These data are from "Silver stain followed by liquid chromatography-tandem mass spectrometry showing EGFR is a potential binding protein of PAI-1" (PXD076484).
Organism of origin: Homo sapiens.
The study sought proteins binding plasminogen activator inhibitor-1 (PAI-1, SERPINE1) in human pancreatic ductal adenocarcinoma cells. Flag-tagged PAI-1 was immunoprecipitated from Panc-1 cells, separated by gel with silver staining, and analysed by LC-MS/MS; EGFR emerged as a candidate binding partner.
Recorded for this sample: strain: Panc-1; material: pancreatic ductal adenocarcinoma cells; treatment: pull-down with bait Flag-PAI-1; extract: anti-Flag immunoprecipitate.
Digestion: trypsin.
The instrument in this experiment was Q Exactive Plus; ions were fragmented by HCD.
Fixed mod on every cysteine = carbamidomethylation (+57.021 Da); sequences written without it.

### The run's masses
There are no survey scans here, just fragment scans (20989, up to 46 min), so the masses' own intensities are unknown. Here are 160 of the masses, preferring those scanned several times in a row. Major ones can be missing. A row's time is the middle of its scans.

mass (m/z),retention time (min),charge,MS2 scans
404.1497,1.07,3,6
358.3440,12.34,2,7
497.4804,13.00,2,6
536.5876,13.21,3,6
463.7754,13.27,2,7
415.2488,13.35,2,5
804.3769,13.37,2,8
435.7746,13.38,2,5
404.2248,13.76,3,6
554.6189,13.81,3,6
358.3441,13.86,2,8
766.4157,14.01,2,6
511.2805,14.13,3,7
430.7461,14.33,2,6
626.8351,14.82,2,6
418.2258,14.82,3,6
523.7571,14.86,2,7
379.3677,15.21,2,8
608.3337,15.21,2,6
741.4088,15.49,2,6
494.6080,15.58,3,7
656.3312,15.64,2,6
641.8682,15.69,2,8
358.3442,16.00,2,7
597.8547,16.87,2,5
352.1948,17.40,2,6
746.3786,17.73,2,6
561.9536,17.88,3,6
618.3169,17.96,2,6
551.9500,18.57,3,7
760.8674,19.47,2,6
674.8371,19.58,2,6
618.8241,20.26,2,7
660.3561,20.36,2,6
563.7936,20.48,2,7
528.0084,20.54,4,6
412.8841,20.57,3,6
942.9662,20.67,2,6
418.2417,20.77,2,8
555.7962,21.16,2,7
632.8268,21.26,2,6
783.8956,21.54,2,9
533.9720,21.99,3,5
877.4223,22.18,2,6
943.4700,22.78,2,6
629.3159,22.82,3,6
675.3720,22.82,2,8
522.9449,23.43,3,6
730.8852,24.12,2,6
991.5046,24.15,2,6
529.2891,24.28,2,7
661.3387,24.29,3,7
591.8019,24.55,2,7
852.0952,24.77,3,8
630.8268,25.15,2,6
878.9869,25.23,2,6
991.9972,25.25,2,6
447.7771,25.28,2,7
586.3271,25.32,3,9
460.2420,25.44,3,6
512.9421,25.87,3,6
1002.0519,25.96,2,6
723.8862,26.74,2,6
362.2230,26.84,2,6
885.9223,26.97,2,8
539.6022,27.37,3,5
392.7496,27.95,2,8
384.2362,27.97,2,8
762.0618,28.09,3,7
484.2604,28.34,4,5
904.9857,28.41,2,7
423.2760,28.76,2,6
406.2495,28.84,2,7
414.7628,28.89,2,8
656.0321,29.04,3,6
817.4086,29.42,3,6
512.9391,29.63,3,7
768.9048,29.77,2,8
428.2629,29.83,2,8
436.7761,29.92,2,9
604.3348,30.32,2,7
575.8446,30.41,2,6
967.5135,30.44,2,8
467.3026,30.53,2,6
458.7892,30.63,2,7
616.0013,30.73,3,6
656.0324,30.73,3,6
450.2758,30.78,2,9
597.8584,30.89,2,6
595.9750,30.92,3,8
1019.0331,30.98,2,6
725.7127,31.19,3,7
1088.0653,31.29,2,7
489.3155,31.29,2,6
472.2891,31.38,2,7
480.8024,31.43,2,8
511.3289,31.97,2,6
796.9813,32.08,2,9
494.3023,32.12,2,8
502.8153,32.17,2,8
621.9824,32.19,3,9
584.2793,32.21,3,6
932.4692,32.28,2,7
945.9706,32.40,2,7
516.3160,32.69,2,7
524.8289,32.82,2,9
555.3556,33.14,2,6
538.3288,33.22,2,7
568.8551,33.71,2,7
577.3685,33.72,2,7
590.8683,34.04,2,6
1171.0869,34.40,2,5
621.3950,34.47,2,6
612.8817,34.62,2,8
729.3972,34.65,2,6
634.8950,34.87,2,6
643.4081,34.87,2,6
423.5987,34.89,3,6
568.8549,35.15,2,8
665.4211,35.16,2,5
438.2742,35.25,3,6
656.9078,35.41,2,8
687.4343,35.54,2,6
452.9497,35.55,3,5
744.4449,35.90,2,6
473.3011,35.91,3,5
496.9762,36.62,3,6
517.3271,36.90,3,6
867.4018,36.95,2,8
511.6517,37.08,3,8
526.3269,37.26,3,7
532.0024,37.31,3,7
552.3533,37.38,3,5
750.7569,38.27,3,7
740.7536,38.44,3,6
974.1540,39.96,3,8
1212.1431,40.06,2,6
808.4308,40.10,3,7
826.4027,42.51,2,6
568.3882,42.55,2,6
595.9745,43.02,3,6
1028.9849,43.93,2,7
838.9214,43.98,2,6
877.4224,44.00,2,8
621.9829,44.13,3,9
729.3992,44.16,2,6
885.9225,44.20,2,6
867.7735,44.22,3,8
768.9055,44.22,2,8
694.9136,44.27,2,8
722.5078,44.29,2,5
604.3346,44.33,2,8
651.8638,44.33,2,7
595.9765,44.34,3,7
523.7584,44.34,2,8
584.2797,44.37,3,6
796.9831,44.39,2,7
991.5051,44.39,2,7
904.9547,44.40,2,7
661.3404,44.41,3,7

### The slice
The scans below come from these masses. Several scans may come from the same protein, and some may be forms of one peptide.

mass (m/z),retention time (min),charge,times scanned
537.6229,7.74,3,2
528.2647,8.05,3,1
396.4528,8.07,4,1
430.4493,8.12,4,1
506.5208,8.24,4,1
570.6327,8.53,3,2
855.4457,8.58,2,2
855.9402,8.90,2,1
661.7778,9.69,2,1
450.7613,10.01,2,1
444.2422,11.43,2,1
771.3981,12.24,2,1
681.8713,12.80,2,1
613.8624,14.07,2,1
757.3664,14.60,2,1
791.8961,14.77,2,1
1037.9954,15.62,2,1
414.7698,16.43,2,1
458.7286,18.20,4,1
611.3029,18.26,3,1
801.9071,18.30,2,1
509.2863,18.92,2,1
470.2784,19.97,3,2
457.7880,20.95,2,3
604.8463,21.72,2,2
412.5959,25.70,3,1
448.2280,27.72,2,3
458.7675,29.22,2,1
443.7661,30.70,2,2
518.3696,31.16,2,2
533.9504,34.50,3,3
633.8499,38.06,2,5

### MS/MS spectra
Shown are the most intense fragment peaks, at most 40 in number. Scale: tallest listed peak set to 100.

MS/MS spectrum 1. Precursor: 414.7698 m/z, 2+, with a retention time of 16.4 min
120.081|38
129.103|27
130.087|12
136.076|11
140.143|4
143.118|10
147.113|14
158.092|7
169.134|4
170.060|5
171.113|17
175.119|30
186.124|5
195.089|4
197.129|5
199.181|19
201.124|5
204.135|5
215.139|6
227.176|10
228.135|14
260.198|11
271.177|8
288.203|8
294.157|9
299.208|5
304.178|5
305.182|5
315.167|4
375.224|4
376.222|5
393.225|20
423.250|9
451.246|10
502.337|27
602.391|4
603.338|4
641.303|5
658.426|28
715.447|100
Candidate: IGGVTLLR
Assignment confidence: 99%
Other candidates: none
From: Bifunctional purine biosynthesis protein ATIC (ATIC, P31939)
Peak annotations:
  175.12 y_1
  288.20 y_2
  502.34 y_4
  658.43 y_6
  715.45 y_7
  171.11 b_2
  228.14 b_3
  158.09 y_1-NH3
  271.18 y_2-NH3
  143.12 a_2
  197.13 internal TL-H2O
  199.18 internal LL-CO
  201.12 internal VT
  215.14 internal TL
  227.18 internal LL
  315.17 internal GGVT

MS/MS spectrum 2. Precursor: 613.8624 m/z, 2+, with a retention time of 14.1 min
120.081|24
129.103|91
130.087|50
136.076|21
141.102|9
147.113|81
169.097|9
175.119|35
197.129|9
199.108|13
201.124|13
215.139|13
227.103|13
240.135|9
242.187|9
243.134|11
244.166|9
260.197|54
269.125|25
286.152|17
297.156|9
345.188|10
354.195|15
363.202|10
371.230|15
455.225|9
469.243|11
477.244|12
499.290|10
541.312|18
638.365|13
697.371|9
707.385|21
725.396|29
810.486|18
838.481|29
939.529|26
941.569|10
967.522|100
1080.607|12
Candidate: ERPAAISIEIK
Assignment confidence: 99%
Other candidates: none
From: Serine/threonine-protein kinase 38 (STK38, Q15208)
Peak annotations:
  147.11 y_1
  260.20 y_2
  941.57 y_9
  286.15 b_2
  638.37 b_6
  725.40 b_7
  363.20 b_7^2+
  838.48 b_8
  967.52 b_9
  1080.61 b_10
  129.10 y_1-H2O
  130.09 y_1-NH3
  242.19 y_2-H2O
  371.23 y_3-H2O
  269.13 b_2-NH3
  707.39 b_7-H2O
  354.20 b_7-H2O^2+
  810.49 a_8
  939.53 a_9
  141.10 internal PA-CO
  169.10 internal PA
  201.12 internal IS
  215.14 internal IE-CO
  240.14 internal PAA
  243.13 internal IE

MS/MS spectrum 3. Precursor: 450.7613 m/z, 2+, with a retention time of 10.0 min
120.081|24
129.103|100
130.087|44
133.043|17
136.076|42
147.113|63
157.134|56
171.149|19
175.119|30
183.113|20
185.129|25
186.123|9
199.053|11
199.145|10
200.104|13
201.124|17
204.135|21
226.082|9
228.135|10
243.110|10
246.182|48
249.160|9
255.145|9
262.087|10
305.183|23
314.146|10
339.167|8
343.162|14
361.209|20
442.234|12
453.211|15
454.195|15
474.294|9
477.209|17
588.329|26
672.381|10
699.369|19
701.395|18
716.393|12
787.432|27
Candidate: LAQNIDVK
Assignment confidence: 99%
Other candidates: none
From: Ubiquitin-associated and SH3 domain-containing protein B (UBASH3B, Q8TF42)
Peak annotations:
  147.11 y_1
  246.18 y_2
  361.21 y_3
  474.29 y_4
  716.39 y_6
  787.43 y_7
  185.13 b_2
  129.10 y_1-H2O
  130.09 y_1-NH3
  699.37 y_6-NH3
  157.13 a_2
  314.15 internal AQN
  343.16 internal NID

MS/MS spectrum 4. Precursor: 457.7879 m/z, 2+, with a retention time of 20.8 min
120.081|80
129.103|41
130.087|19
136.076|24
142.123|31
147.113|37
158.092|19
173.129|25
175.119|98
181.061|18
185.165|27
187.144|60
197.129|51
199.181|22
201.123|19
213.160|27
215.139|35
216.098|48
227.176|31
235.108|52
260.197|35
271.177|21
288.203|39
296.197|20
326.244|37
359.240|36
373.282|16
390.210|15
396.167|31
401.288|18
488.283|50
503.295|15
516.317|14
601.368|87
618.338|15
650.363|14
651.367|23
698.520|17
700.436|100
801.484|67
Candidate: ITVLEALR
Assignment confidence: 99%
Other candidates: none
From: ATPase family AAA domain-containing protein 3B (ATAD3B, Q5T9A4) (or a close relative)
Peak annotations:
  175.12 y_1
  288.20 y_2
  359.24 y_3
  488.28 y_4
  601.37 y_5
  700.44 y_6
  801.48 y_7
  215.14 b_2
  158.09 y_1-NH3
  271.18 y_2-NH3
  197.13 b_2-H2O
  296.20 b_3-H2O
  187.14 a_2
  173.13 internal TV-CO
  185.17 internal VL-CO
  201.12 internal TV
  213.16 internal VL

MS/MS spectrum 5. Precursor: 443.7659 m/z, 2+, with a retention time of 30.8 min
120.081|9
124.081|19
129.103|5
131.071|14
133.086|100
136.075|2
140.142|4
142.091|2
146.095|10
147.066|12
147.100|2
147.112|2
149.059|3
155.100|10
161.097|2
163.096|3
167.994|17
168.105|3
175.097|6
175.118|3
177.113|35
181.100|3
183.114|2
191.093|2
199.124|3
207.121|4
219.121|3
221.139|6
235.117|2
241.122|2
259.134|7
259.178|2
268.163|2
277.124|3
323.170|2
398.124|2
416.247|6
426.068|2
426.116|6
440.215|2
Candidate: not identified

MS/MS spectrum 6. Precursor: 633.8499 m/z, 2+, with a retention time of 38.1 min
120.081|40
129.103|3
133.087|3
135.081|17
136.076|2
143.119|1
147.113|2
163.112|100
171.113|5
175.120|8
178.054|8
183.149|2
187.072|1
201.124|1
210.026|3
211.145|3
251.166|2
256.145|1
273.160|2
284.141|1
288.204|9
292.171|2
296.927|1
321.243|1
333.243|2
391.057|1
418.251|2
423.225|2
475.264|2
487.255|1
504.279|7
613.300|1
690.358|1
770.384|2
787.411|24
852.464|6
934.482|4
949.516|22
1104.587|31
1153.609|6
Candidate: unidentified

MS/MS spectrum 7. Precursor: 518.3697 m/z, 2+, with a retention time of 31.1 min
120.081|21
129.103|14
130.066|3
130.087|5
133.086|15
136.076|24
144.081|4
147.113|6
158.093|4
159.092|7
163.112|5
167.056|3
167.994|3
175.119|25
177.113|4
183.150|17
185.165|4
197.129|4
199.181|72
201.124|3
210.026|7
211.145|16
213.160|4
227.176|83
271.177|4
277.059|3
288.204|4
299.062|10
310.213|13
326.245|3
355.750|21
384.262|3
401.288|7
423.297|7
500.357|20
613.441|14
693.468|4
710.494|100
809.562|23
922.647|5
Candidate: ILVPLVLLR
Assignment confidence: 99%
Other candidates: none
From: Bcl-2-like protein 13 (BCL2L13, Q9BXK5)
Peak annotations:
  175.12 y_1
  288.20 y_2
  401.29 y_3
  500.36 y_4
  613.44 y_5
  710.49 y_6
  355.75 y_6^2+
  809.56 y_7
  922.65 y_8
  227.18 b_2
  326.25 b_3
  423.30 b_4
  158.09 y_1-NH3
  271.18 y_2-NH3
  384.26 y_3-NH3
  693.47 y_6-NH3
  199.18 a_2
  183.15 internal PL-CO
  185.17 internal LV-CO
  197.13 internal VP
  211.15 internal PL
  213.16 internal LV
  310.21 internal LVP

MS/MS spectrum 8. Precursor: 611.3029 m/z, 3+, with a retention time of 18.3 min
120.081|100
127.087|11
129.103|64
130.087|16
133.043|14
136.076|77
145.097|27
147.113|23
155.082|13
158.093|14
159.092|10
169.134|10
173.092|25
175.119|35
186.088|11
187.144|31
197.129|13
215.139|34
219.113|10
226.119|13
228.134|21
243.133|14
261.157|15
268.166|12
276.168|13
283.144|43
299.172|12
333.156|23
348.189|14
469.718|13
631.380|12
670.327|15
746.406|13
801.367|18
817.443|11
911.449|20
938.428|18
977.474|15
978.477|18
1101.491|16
Candidate: ATLNAFLYHMGQHSNK
Assignment confidence: 99%
Other candidates: none
From: ATPase family AAA domain-containing protein 3B (ATAD3B, Q5T9A4)
Peak annotations:
  147.11 y_1
  261.16 y_2
  348.19 y_3
  670.33 y_6
  801.37 y_7
  938.43 y_8
  469.72 y_8^2+
  1101.49 y_9
  173.09 b_2
  129.10 y_1-H2O
  130.09 y_1-NH3
  155.08 b_2-H2O
  268.17 b_3-H2O
  145.10 a_2
  158.09 internal NA-CO
  186.09 internal NA
  187.14 internal TL-CO
  197.13 internal TL-H2O
  215.14 internal TL
  219.11 internal AF
  228.13 internal LN
  299.17 internal LNA
  333.16 internal NAF
  120.08 F immonium
  136.08 Y immonium

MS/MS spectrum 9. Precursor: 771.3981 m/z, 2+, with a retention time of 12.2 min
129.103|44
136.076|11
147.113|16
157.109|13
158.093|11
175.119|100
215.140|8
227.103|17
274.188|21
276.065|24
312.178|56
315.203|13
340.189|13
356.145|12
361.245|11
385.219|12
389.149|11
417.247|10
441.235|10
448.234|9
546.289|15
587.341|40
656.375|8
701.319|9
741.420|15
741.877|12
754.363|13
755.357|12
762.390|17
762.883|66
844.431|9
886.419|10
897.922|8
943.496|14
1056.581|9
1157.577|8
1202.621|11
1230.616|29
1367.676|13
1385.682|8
Candidate: RVEISAPSNFEHR
Assignment confidence: 90%
Other candidates: none
From: Serine/threonine-protein kinase PAK 4 (PAK4, O96013)
Peak annotations:
  175.12 y_1
  312.18 y_2
  886.42 y_7
  1157.58 y_10
  1385.68 y_12
  385.22 b_3
  656.38 b_6
  1230.62 b_11
  1367.68 b_12
  157.11 y_1-H2O
  158.09 y_1-NH3
  1202.62 a_11
  762.39 prec-H2O^2+
  762.88 prec-NH3^2+

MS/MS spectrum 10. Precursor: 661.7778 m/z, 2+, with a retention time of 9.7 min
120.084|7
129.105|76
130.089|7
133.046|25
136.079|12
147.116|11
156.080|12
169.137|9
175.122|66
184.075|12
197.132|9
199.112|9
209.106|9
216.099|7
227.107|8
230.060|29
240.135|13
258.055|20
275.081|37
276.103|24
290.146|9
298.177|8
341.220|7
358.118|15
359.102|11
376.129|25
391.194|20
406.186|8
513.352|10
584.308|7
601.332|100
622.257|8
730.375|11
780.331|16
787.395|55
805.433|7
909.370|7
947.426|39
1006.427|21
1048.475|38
Candidate: CNTCGEPITDR
Assignment confidence: 99%
Other candidates: none
From: Zyxin (ZYX, Q15942)
Peak annotations:
  290.15 y_2
  391.19 y_3
  601.33 y_5
  730.38 y_6
  787.40 y_7
  947.43 y_8
  1048.48 y_9
  275.08 b_2
  376.13 b_3
  584.31 y_5-NH3
  258.06 b_2-NH3
  358.12 b_3-H2O
  359.10 b_3-NH3
  216.10 internal NT

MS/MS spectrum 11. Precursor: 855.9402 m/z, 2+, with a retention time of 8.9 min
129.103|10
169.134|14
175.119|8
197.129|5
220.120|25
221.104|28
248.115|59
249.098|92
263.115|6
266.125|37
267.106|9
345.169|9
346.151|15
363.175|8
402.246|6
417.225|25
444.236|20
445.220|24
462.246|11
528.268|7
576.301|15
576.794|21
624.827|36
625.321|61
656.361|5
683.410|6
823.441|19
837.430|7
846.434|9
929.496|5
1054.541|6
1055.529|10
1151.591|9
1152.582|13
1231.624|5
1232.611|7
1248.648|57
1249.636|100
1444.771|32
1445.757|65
Candidate: QHPVPPPAQNQN[Deamidated]QVR
Assignment confidence: 45%
Other candidates: QHPVPPPAQN[Deamidated]QNQVR (prob. 25%); QHPVPPPAQ[Deamidated]NQNQVR (prob. 15%); QHPVPPPAQNQ[Deamidated]NQVR (prob. 10%)
From: Zyxin (ZYX, Q15942)
Peak annotations (best match):
  175.12 y_1
  402.25 y_3
  1055.53 y_9
  528.27 y_9^2+
  1152.58 y_10
  576.79 y_10^2+
  1249.64 y_11
  625.32 y_11^2+
  1445.76 y_13
  266.13 b_2
  363.18 b_3
  462.25 b_4
  656.36 b_6
  1232.61 y_11-NH3
  248.12 b_2-H2O
  249.10 b_2-NH3
  345.17 b_3-H2O
  346.15 b_3-NH3
  444.24 b_4-H2O
  445.22 b_4-NH3
  169.13 internal PV-CO
  197.13 internal PV

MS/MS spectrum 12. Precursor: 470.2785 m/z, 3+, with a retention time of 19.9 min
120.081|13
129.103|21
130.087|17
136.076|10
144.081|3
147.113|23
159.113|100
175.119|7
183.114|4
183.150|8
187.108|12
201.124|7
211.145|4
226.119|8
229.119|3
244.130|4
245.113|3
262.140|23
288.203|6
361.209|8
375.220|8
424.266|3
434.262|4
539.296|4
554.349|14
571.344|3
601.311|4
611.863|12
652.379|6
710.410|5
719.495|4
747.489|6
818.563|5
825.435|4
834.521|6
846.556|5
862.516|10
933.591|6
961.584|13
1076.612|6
Candidate: SVDGPIRLPIVDK
Assignment confidence: 99%
Other candidates: none
From: Eukaryotic peptide chain release factor GTP-binding subunit ERF3A (GSPT1, P15170)
Peak annotations:
  147.11 y_1
  262.14 y_2
  361.21 y_3
  571.34 y_5
  554.35 y_10^2+
  611.86 y_11^2+
  187.11 b_2
  129.10 y_1-H2O
  130.09 y_1-NH3
  244.13 y_2-H2O
  245.11 y_2-NH3
  159.11 a_2
  183.15 internal PI-CO
  211.15 internal PI
  424.27 internal GPIR

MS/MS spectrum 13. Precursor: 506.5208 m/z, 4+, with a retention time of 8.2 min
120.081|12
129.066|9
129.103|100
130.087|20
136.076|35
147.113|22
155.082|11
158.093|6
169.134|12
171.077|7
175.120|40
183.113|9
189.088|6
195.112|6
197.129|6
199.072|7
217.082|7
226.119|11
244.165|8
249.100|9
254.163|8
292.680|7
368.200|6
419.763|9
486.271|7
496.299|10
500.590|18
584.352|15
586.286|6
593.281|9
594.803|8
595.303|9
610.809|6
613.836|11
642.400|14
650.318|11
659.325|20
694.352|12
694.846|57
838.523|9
Candidate: RPNKQEESESPVERPLK
Assignment confidence: 90%
Other candidates: none
From: SRSF protein kinase 1 (SRPK1, Q96SB4)
Peak annotations:
  147.11 y_1
  642.40 y_5
  838.52 y_7
  419.76 y_7^2+
  254.16 b_2
  368.20 b_3
  496.30 b_4
  593.28 b_10^2+
  129.10 y_1-H2O
  130.09 y_1-NH3

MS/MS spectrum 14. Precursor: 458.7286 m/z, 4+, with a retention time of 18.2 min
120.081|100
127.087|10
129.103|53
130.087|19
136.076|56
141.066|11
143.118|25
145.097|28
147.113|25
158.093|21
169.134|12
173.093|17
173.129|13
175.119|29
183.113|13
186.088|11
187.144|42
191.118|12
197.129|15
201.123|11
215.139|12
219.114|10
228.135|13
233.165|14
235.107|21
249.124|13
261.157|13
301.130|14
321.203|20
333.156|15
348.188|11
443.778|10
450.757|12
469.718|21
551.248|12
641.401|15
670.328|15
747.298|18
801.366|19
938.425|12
The same neutral mass as scan 8, at another charge and at about the same time. Shared peaks include scan 8's b_2, y_1, y_2, y_3, y_6, y_7, y_8 and y_8^2+.
Candidate: ATLNAFLYHMGQHSNK
Assignment confidence: 99%
Other candidates: none
From: ATPase family AAA domain-containing protein 3B (ATAD3B, Q5T9A4)
Peak annotations:
  147.11 y_1
  261.16 y_2
  348.19 y_3
  670.33 y_6
  801.37 y_7
  938.43 y_8
  469.72 y_8^2+
  551.25 y_9^2+
  173.09 b_2
  129.10 y_1-H2O
  130.09 y_1-NH3
  145.10 a_2
  158.09 internal NA-CO
  186.09 internal NA
  187.14 internal TL-CO
  191.12 internal AF-CO
  197.13 internal TL-H2O
  215.14 internal TL
  219.11 internal AF
  228.14 internal LN
  301.13 internal YH
  333.16 internal NAF
  120.08 F immonium
  136.08 Y immonium

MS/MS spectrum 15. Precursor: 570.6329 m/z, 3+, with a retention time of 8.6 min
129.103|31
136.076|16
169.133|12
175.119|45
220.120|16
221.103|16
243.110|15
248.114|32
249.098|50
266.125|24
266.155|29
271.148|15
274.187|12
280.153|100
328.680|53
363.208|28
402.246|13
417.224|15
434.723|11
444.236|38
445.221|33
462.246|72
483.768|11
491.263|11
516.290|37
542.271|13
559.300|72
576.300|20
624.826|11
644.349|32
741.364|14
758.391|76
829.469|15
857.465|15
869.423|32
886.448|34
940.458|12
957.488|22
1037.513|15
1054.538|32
Candidate: QHPVPPPAQNQNQVR
Assignment confidence: 99%
Other candidates: none
From: Zyxin (ZYX, Q15942)
Peak annotations:
  175.12 y_1
  274.19 y_2
  402.25 y_3
  516.29 y_4
  644.35 y_5
  758.39 y_6
  886.45 y_7
  957.49 y_8
  1054.54 y_9
  576.30 y_10^2+
  624.83 y_11^2+
  266.13 b_2
  462.25 b_4
  559.30 b_5
  280.15 b_5^2+
  328.68 b_6^2+
  741.36 y_6-NH3
  869.42 y_7-NH3
  940.46 y_8-NH3
  1037.51 y_9-NH3
  248.11 b_2-H2O
  249.10 b_2-NH3
  444.24 b_4-H2O
  445.22 b_4-NH3
  542.27 b_5-NH3
  271.15 b_5-H2O^2+
  243.11 internal QN
  491.26 internal PPPAQ

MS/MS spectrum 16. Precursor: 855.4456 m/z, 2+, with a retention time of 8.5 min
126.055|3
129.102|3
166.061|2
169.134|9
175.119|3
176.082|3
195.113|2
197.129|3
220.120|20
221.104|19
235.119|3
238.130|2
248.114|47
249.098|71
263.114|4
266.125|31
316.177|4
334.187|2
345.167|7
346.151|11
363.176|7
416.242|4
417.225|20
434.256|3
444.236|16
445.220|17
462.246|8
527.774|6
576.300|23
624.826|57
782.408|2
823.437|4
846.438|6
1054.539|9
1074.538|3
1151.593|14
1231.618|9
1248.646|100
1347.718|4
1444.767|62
The same neutral mass as scan 15, in a different charge state and at about the same time. Recurring here: that scan's b_2, b_4, y_1, y_9, y_10^2+ and y_11^2+.
Candidate: QHPVPPPAQNQNQVR
Assignment confidence: 90%
Other candidates: none
From: Zyxin (ZYX, Q15942)
Peak annotations:
  175.12 y_1
  1054.54 y_9
  527.77 y_9^2+
  1151.59 y_10
  576.30 y_10^2+
  1248.65 y_11
  624.83 y_11^2+
  1347.72 y_12
  1444.77 y_13
  266.13 b_2
  363.18 b_3
  462.25 b_4
  1231.62 y_11-NH3
  248.11 b_2-H2O
  249.10 b_2-NH3
  345.17 b_3-H2O
  346.15 b_3-NH3
  444.24 b_4-H2O
  445.22 b_4-NH3
  238.13 a_2
  846.44 prec-H2O^2+
  169.13 internal PV-CO
  195.11 internal PP
  197.13 internal PV
  235.12 internal HP
  334.19 internal HPV

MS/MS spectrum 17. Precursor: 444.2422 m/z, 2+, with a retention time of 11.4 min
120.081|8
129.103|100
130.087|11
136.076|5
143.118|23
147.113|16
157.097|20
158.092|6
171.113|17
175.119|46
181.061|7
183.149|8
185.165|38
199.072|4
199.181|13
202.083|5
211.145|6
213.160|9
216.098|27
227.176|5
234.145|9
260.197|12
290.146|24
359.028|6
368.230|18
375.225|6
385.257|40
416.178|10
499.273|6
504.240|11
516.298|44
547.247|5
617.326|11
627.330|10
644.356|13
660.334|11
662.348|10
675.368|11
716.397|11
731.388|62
Candidate: GVSQMPLR
Assignment confidence: 99%
Other candidates: none
From: Bifunctional purine biosynthesis protein ATIC (ATIC, P31939)
Peak annotations:
  175.12 y_1
  385.26 y_3
  516.30 y_4
  644.36 y_5
  731.39 y_6
  157.10 b_2
  158.09 y_1-NH3
  368.23 y_3-NH3
  499.27 y_4-NH3
  627.33 y_5-NH3
  129.10 a_2
  183.15 internal PL-CO
  211.15 internal PL
  216.10 internal SQ

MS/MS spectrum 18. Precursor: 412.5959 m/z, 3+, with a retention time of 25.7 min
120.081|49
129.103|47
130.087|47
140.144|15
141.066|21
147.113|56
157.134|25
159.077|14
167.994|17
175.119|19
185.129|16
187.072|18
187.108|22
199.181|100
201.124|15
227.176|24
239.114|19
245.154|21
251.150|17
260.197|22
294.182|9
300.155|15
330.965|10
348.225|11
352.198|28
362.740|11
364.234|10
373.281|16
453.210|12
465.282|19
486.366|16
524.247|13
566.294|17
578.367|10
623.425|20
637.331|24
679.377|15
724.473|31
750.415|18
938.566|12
Candidate: LLADVTHLLLK
Assignment confidence: 99%
Other candidates: none
From: Protein zyg-11 homolog B (ZYG11B, Q9C0D3)
Peak annotations:
  147.11 y_1
  260.20 y_2
  373.28 y_3
  486.37 y_4
  623.43 y_5
  724.47 y_6
  362.74 y_6^2+
  938.57 y_8
  227.18 b_2
  750.42 b_7
  129.10 y_1-H2O
  130.09 y_1-NH3
  199.18 a_2
  157.13 internal LA-CO
  159.08 internal AD-CO
  185.13 internal LA
  187.07 internal AD
  201.12 internal VT
  239.11 internal TH
  251.15 internal HL
  300.16 internal LAD
  352.20 internal THL
  364.23 internal HLL
  453.21 internal DVTH
  465.28 internal THLL

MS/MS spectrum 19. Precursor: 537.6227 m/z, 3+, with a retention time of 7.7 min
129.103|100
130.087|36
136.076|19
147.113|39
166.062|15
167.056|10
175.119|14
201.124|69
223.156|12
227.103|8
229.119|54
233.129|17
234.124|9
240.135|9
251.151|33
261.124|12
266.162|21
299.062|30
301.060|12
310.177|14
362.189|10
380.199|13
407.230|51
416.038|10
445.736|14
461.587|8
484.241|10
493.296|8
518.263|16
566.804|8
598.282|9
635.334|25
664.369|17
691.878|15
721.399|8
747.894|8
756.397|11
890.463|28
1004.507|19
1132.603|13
Candidate: VELHKNPEKEPYK
Assignment confidence: 99%
Other candidates: none
From: KIF-binding protein (KIFBP, Q96EK5)
Peak annotations:
  147.11 y_1
  310.18 y_2
  407.23 y_3
  664.37 y_5
  890.46 y_7
  445.74 y_7^2+
  1004.51 y_8
  1132.60 y_9
  566.80 y_9^2+
  635.33 y_10^2+
  691.88 y_11^2+
  461.59 y_11^3+
  756.40 y_12^2+
  229.12 b_2
  240.14 b_4^2+
  721.40 b_6
  129.10 y_1-H2O
  130.09 y_1-NH3
  518.26 y_4-H2O
  201.12 a_2
  223.16 internal LH-CO
  227.10 internal PE
  233.13 internal PY-CO
  251.15 internal LH
  261.12 internal PY
  266.16 internal HK
  484.24 internal PEKE
  136.08 Y immonium

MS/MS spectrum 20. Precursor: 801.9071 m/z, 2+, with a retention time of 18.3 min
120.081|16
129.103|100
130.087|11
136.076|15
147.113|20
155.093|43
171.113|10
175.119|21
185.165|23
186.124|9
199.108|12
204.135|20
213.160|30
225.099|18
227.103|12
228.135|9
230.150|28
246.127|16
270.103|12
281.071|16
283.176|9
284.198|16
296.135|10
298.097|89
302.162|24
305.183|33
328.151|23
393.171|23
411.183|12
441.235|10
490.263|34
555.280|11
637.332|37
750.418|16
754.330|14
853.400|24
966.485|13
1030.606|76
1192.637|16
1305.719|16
Candidate: HCLSAANVIFGQTGK
Assignment confidence: 99%
Other candidates: none
From: KIF-binding protein (KIFBP, Q96EK5)
Peak annotations:
  147.11 y_1
  204.14 y_2
  305.18 y_3
  490.26 y_5
  637.33 y_6
  750.42 y_7
  1192.64 y_12
  1305.72 y_13
  298.10 b_2
  411.18 b_3
  754.33 b_7
  853.40 b_8
  966.49 b_9
  129.10 y_1-H2O
  130.09 y_1-NH3
  186.12 y_2-H2O
  393.17 b_3-H2O
  270.10 a_2
  185.17 internal VI-CO
  213.16 internal VI
  120.08 F immonium

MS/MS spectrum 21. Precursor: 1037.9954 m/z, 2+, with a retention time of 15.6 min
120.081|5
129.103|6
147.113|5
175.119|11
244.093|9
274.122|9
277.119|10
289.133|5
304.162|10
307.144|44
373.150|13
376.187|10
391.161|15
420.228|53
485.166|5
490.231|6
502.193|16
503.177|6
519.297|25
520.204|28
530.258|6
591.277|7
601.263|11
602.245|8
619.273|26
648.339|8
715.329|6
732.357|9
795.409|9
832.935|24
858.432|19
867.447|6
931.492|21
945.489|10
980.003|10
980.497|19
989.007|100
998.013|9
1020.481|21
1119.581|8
Candidate: not identified

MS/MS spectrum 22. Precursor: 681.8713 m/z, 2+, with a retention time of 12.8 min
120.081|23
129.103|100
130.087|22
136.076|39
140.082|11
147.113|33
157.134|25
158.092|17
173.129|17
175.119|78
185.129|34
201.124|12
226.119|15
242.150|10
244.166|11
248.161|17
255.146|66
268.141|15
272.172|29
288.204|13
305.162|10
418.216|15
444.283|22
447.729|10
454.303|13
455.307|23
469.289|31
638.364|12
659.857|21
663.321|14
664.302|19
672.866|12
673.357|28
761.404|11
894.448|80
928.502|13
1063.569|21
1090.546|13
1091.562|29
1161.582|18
Candidate: LAAGRPFNTYPR
Assignment confidence: 90%
Other candidates: none
From: Serine/threonine-protein kinase PAK 4 (PAK4, O96013)
Peak annotations:
  175.12 y_1
  272.17 y_2
  894.45 y_7
  447.73 y_7^2+
  185.13 b_2
  469.29 b_5
  928.50 b_9
  1091.56 b_10
  158.09 y_1-NH3
  255.15 y_2-NH3
  1090.55 y_9-NH3
  1161.58 y_10-NH3
  157.13 a_2
  1063.57 a_10
  672.87 prec-H2O^2+
  673.36 prec-NH3^2+
  120.08 F immonium
  136.08 Y immonium

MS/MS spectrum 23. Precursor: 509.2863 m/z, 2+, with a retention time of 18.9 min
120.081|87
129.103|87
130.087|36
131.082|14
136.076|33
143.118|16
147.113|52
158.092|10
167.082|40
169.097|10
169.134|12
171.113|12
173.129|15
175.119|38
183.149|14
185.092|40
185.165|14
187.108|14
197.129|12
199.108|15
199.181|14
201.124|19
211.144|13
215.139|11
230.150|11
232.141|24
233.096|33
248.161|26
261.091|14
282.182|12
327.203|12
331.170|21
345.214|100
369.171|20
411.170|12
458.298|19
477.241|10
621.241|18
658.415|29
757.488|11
Candidate: EMVSLLPTK
Assignment confidence: 99%
Other candidates: none
From: KIF-binding protein (KIFBP, Q96EK5)
Peak annotations:
  147.11 y_1
  248.16 y_2
  345.21 y_3
  458.30 y_4
  658.42 y_6
  757.49 y_7
  261.09 b_2
  129.10 y_1-H2O
  130.09 y_1-NH3
  230.15 y_2-H2O
  327.20 y_3-H2O
  233.10 a_2

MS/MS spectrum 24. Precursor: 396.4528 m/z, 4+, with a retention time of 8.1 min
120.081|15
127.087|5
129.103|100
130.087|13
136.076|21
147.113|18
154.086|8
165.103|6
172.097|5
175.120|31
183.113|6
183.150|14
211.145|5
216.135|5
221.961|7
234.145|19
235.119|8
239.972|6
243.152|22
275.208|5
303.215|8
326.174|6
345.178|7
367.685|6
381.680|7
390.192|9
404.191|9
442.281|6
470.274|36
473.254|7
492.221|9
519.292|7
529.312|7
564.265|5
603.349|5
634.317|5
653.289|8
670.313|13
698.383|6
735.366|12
Candidate: KFCPHHLVNSESK
Assignment confidence: 90%
Other candidates: none
From: DDB1- and CUL4-associated factor 8 (DCAF8, Q5TAQ9)
Peak annotations:
  147.11 y_1
  234.15 y_2
  564.27 y_5
  670.31 b_5
  404.19 b_6^2+
  129.10 y_1-H2O
  130.09 y_1-NH3
  216.14 y_2-H2O
  345.18 y_3-H2O
  653.29 b_5-NH3
  120.08 F immonium

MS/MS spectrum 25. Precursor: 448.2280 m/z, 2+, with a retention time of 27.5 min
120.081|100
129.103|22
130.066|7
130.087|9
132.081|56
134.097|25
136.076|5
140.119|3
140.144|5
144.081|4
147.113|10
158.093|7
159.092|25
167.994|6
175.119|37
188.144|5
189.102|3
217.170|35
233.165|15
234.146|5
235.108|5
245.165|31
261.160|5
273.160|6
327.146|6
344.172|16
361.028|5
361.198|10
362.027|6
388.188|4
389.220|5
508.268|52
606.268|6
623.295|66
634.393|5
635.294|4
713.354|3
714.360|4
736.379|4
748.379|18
Candidate: KDSGFWR
Assignment confidence: 85%
Other candidates: another sequence or form (prob. 15%)
From: Chondroitin sulfate N-acetylgalactosaminyltransferase 2 (CSGALNACT2, Q8N6G5)
Peak annotations:
  175.12 y_1
  361.20 y_2
  508.27 y_3
  388.19 b_4
  158.09 y_1-NH3
  344.17 y_2-NH3
  635.29 y_5-NH3
  120.08 F immonium
  159.09 W immonium

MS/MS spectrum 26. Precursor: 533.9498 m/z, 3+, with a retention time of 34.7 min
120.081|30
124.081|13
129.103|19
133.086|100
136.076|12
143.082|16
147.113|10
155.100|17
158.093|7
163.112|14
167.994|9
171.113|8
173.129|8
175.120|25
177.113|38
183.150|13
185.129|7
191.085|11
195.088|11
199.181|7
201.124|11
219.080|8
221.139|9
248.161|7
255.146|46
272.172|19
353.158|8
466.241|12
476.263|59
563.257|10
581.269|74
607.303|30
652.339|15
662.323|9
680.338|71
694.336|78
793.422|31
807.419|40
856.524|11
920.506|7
Candidate: HGSALDVLLSMGFPR
Assignment confidence: 99%
Other candidates: none
From: Ubiquitin-associated and SH3 domain-containing protein B (UBASH3B, Q8TF42)
Peak annotations:
  175.12 y_1
  272.17 y_2
  476.26 y_4
  607.30 y_5
  694.34 y_6
  807.42 y_7
  920.51 y_8
  195.09 b_2
  353.16 b_4
  466.24 b_5
  581.27 b_6
  680.34 b_7
  793.42 b_8
  158.09 y_1-NH3
  255.15 y_2-NH3
  563.26 b_6-H2O
  662.32 b_7-H2O
  652.34 a_7
  173.13 internal LS-CO
  185.13 internal AL
  191.09 internal SM-CO
  201.12 internal LS
  219.08 internal SM
  120.08 F immonium

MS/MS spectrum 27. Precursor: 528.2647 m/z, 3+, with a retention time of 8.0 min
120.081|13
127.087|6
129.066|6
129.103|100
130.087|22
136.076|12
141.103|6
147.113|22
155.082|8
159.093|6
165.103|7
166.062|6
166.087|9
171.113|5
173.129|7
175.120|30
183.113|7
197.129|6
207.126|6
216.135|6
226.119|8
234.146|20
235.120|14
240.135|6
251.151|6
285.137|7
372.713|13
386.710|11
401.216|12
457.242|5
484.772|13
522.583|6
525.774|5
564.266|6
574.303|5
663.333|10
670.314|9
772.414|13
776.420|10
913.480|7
The same neutral mass as scan 24, in a different charge state and at about the same time. The peaks in common include that scan's b_5, y_1, y_2 and y_5.
Candidate: KFCPHHLVNSESK
Assignment confidence: 99%
Other candidates: none
From: DDB1- and CUL4-associated factor 8 (DCAF8, Q5TAQ9)
Peak annotations:
  147.11 y_1
  234.15 y_2
  564.27 y_5
  663.33 y_6
  776.42 y_7
  913.48 y_8
  457.24 y_8^2+
  525.77 y_9^2+
  574.30 y_10^2+
  670.31 b_5
  129.10 y_1-H2O
  130.09 y_1-NH3
  216.14 y_2-H2O
  120.08 F immonium

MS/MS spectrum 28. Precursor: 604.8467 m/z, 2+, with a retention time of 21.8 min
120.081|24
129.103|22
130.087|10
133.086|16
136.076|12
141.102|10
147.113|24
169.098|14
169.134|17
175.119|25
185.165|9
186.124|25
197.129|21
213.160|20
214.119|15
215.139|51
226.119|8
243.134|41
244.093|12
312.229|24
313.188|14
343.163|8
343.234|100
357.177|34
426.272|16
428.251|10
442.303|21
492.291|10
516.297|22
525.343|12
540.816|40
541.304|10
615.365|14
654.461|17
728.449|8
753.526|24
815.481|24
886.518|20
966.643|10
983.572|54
Candidate: AGPPASIVPLMR
Assignment confidence: 99%
Other candidates: none
From: Serine/threonine-protein kinase PAK 4 (PAK4, O96013)
Peak annotations:
  175.12 y_1
  516.30 y_4
  615.37 y_5
  728.45 y_6
  815.48 y_7
  886.52 y_8
  983.57 y_9
  492.29 y_9^2+
  540.82 y_10^2+
  226.12 b_3
Another precursor seems to contribute: IENVVLVVPVK [z=2] - y_1 147.11, b_2 243.13, y_3 343.23, b_3 357.18, y_4 442.30, y_7 753.53

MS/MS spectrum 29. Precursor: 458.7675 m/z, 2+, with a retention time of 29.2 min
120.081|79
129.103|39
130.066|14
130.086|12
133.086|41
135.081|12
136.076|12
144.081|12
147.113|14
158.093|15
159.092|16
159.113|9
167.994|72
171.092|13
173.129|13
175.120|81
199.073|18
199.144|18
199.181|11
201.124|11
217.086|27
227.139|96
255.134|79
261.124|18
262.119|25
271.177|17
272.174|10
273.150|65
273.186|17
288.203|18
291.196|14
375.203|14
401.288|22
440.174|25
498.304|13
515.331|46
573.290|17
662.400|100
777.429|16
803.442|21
Candidate: [Delta:H(2)C(2)]-LDFNLIR
Assignment confidence: 85%
Other candidates: another sequence or form (prob. 15%)
From: Bifunctional purine biosynthesis protein ATIC (ATIC, P31939)
Peak annotations:
  175.12 y_1
  288.20 y_2
  401.29 y_3
  515.33 y_4
  662.40 y_5
  777.43 y_6
  255.13 b_2
  158.09 y_1-NH3
  271.18 y_2-NH3
  498.30 y_4-NH3
  227.14 a_2
  262.12 internal FN
  375.20 internal FNL
  120.08 F immonium

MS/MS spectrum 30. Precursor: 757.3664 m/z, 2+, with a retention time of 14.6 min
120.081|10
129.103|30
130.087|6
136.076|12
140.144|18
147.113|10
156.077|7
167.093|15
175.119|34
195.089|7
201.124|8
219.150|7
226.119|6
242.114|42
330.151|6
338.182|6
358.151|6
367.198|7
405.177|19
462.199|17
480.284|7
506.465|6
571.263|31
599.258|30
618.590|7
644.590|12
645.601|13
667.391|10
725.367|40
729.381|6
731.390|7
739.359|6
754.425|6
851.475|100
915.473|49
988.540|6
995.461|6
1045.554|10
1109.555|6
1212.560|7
Candidate: [Acetyl]-AQYGHPSPLGM[Oxidation]AAR
Assignment confidence: 90%
Other candidates: none
From: Ubiquitin-associated and SH3 domain-containing protein B (UBASH3B, Q8TF42)
Peak annotations:
  175.12 y_1
  731.39 y_7
  915.47 y_9
  1109.56 y_11
  242.11 b_2
  405.18 b_3
  462.20 b_4
  599.26 b_5
  667.39 y_7-CH4SO
  754.43 y_8-CH4SO
  851.48 y_9-CH4SO
  988.54 y_10-CH4SO
  1045.55 y_11-CH4SO
  571.26 a_5
  725.37 prec-CH4SO^2+
  358.15 internal YGH
  136.08 Y immonium

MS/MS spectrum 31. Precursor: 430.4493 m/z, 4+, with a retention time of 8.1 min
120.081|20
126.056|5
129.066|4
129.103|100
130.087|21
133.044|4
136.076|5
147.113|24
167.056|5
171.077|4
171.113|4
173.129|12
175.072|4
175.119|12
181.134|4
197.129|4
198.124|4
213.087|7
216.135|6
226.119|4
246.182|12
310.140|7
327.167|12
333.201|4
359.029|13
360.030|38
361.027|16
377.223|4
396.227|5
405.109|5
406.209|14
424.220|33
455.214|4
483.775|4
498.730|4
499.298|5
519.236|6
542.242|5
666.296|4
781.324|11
Candidate: no confident match

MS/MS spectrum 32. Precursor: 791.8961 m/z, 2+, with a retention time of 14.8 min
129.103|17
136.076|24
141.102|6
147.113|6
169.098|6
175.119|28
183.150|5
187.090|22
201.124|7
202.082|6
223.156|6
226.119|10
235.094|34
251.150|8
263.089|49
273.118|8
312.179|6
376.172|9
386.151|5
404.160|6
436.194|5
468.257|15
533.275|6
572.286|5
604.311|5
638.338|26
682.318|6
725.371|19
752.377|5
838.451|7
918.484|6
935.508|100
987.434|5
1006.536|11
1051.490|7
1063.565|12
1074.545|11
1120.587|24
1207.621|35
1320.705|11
Candidate: MMLSGGAPLSPQTHR
Assignment confidence: 99%
Other candidates: none
From: Long-chain-fatty-acid--CoA ligase 4 (ACSL4, O60488)
Peak annotations:
  175.12 y_1
  312.18 y_2
  638.34 y_5
  725.37 y_6
  838.45 y_7
  935.51 y_8
  468.26 y_8^2+
  1006.54 y_9
  1063.57 y_10
  1120.59 y_11
  1207.62 y_12
  604.31 y_12^2+
  1320.71 y_13
  263.09 b_2
  376.17 b_3
  918.48 y_8-NH3
  235.09 a_2
  141.10 internal AP-CO
  169.10 internal AP
  201.12 internal LS
  202.08 internal SGG
  226.12 internal PQ
  273.12 internal SGGA

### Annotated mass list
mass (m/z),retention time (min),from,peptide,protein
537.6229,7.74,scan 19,VELHKNPEKEPYK,KIFBP
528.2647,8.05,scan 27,KFCPHHLVNSESK,DCAF8
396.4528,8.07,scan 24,KFCPHHLVNSESK,DCAF8
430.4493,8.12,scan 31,unknown,-
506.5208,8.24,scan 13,RPNKQEESESPVERPLK,SRPK1
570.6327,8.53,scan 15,QHPVPPPAQNQNQVR,ZYX
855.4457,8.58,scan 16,QHPVPPPAQNQNQVR,ZYX
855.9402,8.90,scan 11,QHPVPPPAQNQN[Deamidated]QVR (site uncertain),ZYX
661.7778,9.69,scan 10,CNTCGEPITDR,ZYX
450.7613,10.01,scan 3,LAQNIDVK,UBASH3B
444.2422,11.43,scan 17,GVSQMPLR,ATIC
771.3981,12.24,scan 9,RVEISAPSNFEHR,PAK4
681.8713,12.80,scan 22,LAAGRPFNTYPR,PAK4
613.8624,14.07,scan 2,ERPAAISIEIK,STK38
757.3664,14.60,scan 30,[Acetyl]-AQYGHPSPLGM[Oxidation]AAR,UBASH3B
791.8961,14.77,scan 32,MMLSGGAPLSPQTHR,ACSL4
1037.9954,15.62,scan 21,unknown,-
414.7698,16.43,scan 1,IGGVTLLR,ATIC
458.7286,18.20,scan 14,ATLNAFLYHMGQHSNK,ATAD3B
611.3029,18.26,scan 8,ATLNAFLYHMGQHSNK,ATAD3B
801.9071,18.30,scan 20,HCLSAANVIFGQTGK,KIFBP
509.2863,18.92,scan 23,EMVSLLPTK,KIFBP
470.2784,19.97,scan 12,SVDGPIRLPIVDK,GSPT1
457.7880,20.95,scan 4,ITVLEALR,ATAD3B (or a close relative)
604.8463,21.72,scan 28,AGPPASIVPLMR,PAK4
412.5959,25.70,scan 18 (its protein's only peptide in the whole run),LLADVTHLLLK,ZYG11B (rests on one peptide)
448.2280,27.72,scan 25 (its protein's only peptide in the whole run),KDSGFWR,CSGALNACT2 (rests on one peptide)
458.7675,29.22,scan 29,[Delta:H(2)C(2)]-LDFNLIR,ATIC
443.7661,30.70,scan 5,unknown,-
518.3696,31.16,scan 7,ILVPLVLLR,BCL2L13
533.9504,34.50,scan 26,HGSALDVLLSMGFPR,UBASH3B
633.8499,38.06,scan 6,unknown,-

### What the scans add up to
- Scans 1, 17 and 29: 3 peptides of Bifunctional purine biosynthesis protein ATIC (ATIC, P31939). These scans cover residues 91-97, 126-133 and 200-207 of its 592 residues.
- Scans 3, 26 and 30: 3 peptides of Ubiquitin-associated and SH3 domain-containing protein B (UBASH3B, Q8TF42). These scans cover residues 2-15, 37-51 and 230-237 of its 649 residues.
- Scans 4, 8 and 14: 2 peptides of ATPase family AAA domain-containing protein 3B (ATAD3B, Q5T9A4). These scans cover residues 291-298 and 431-446 of its 648 residues. 1 of the peptides could also come from a close relative.
- Scans 9, 22 and 28: 3 peptides of Serine/threonine-protein kinase PAK 4 (PAK4, O96013). These scans cover residues 8-20, 199-210 and 575-586 of its 591 residues.
- Scans 10, 11, 15 and 16: 2 peptides of Zyxin (ZYX, Q15942). These scans cover residues 329-343 and 444-454 of its 572 residues.
- Scans 19, 20 and 23: 3 peptides of KIF-binding protein (KIFBP, Q96EK5). These scans cover residues 22-34, 271-285 and 602-610 of its 621 residues.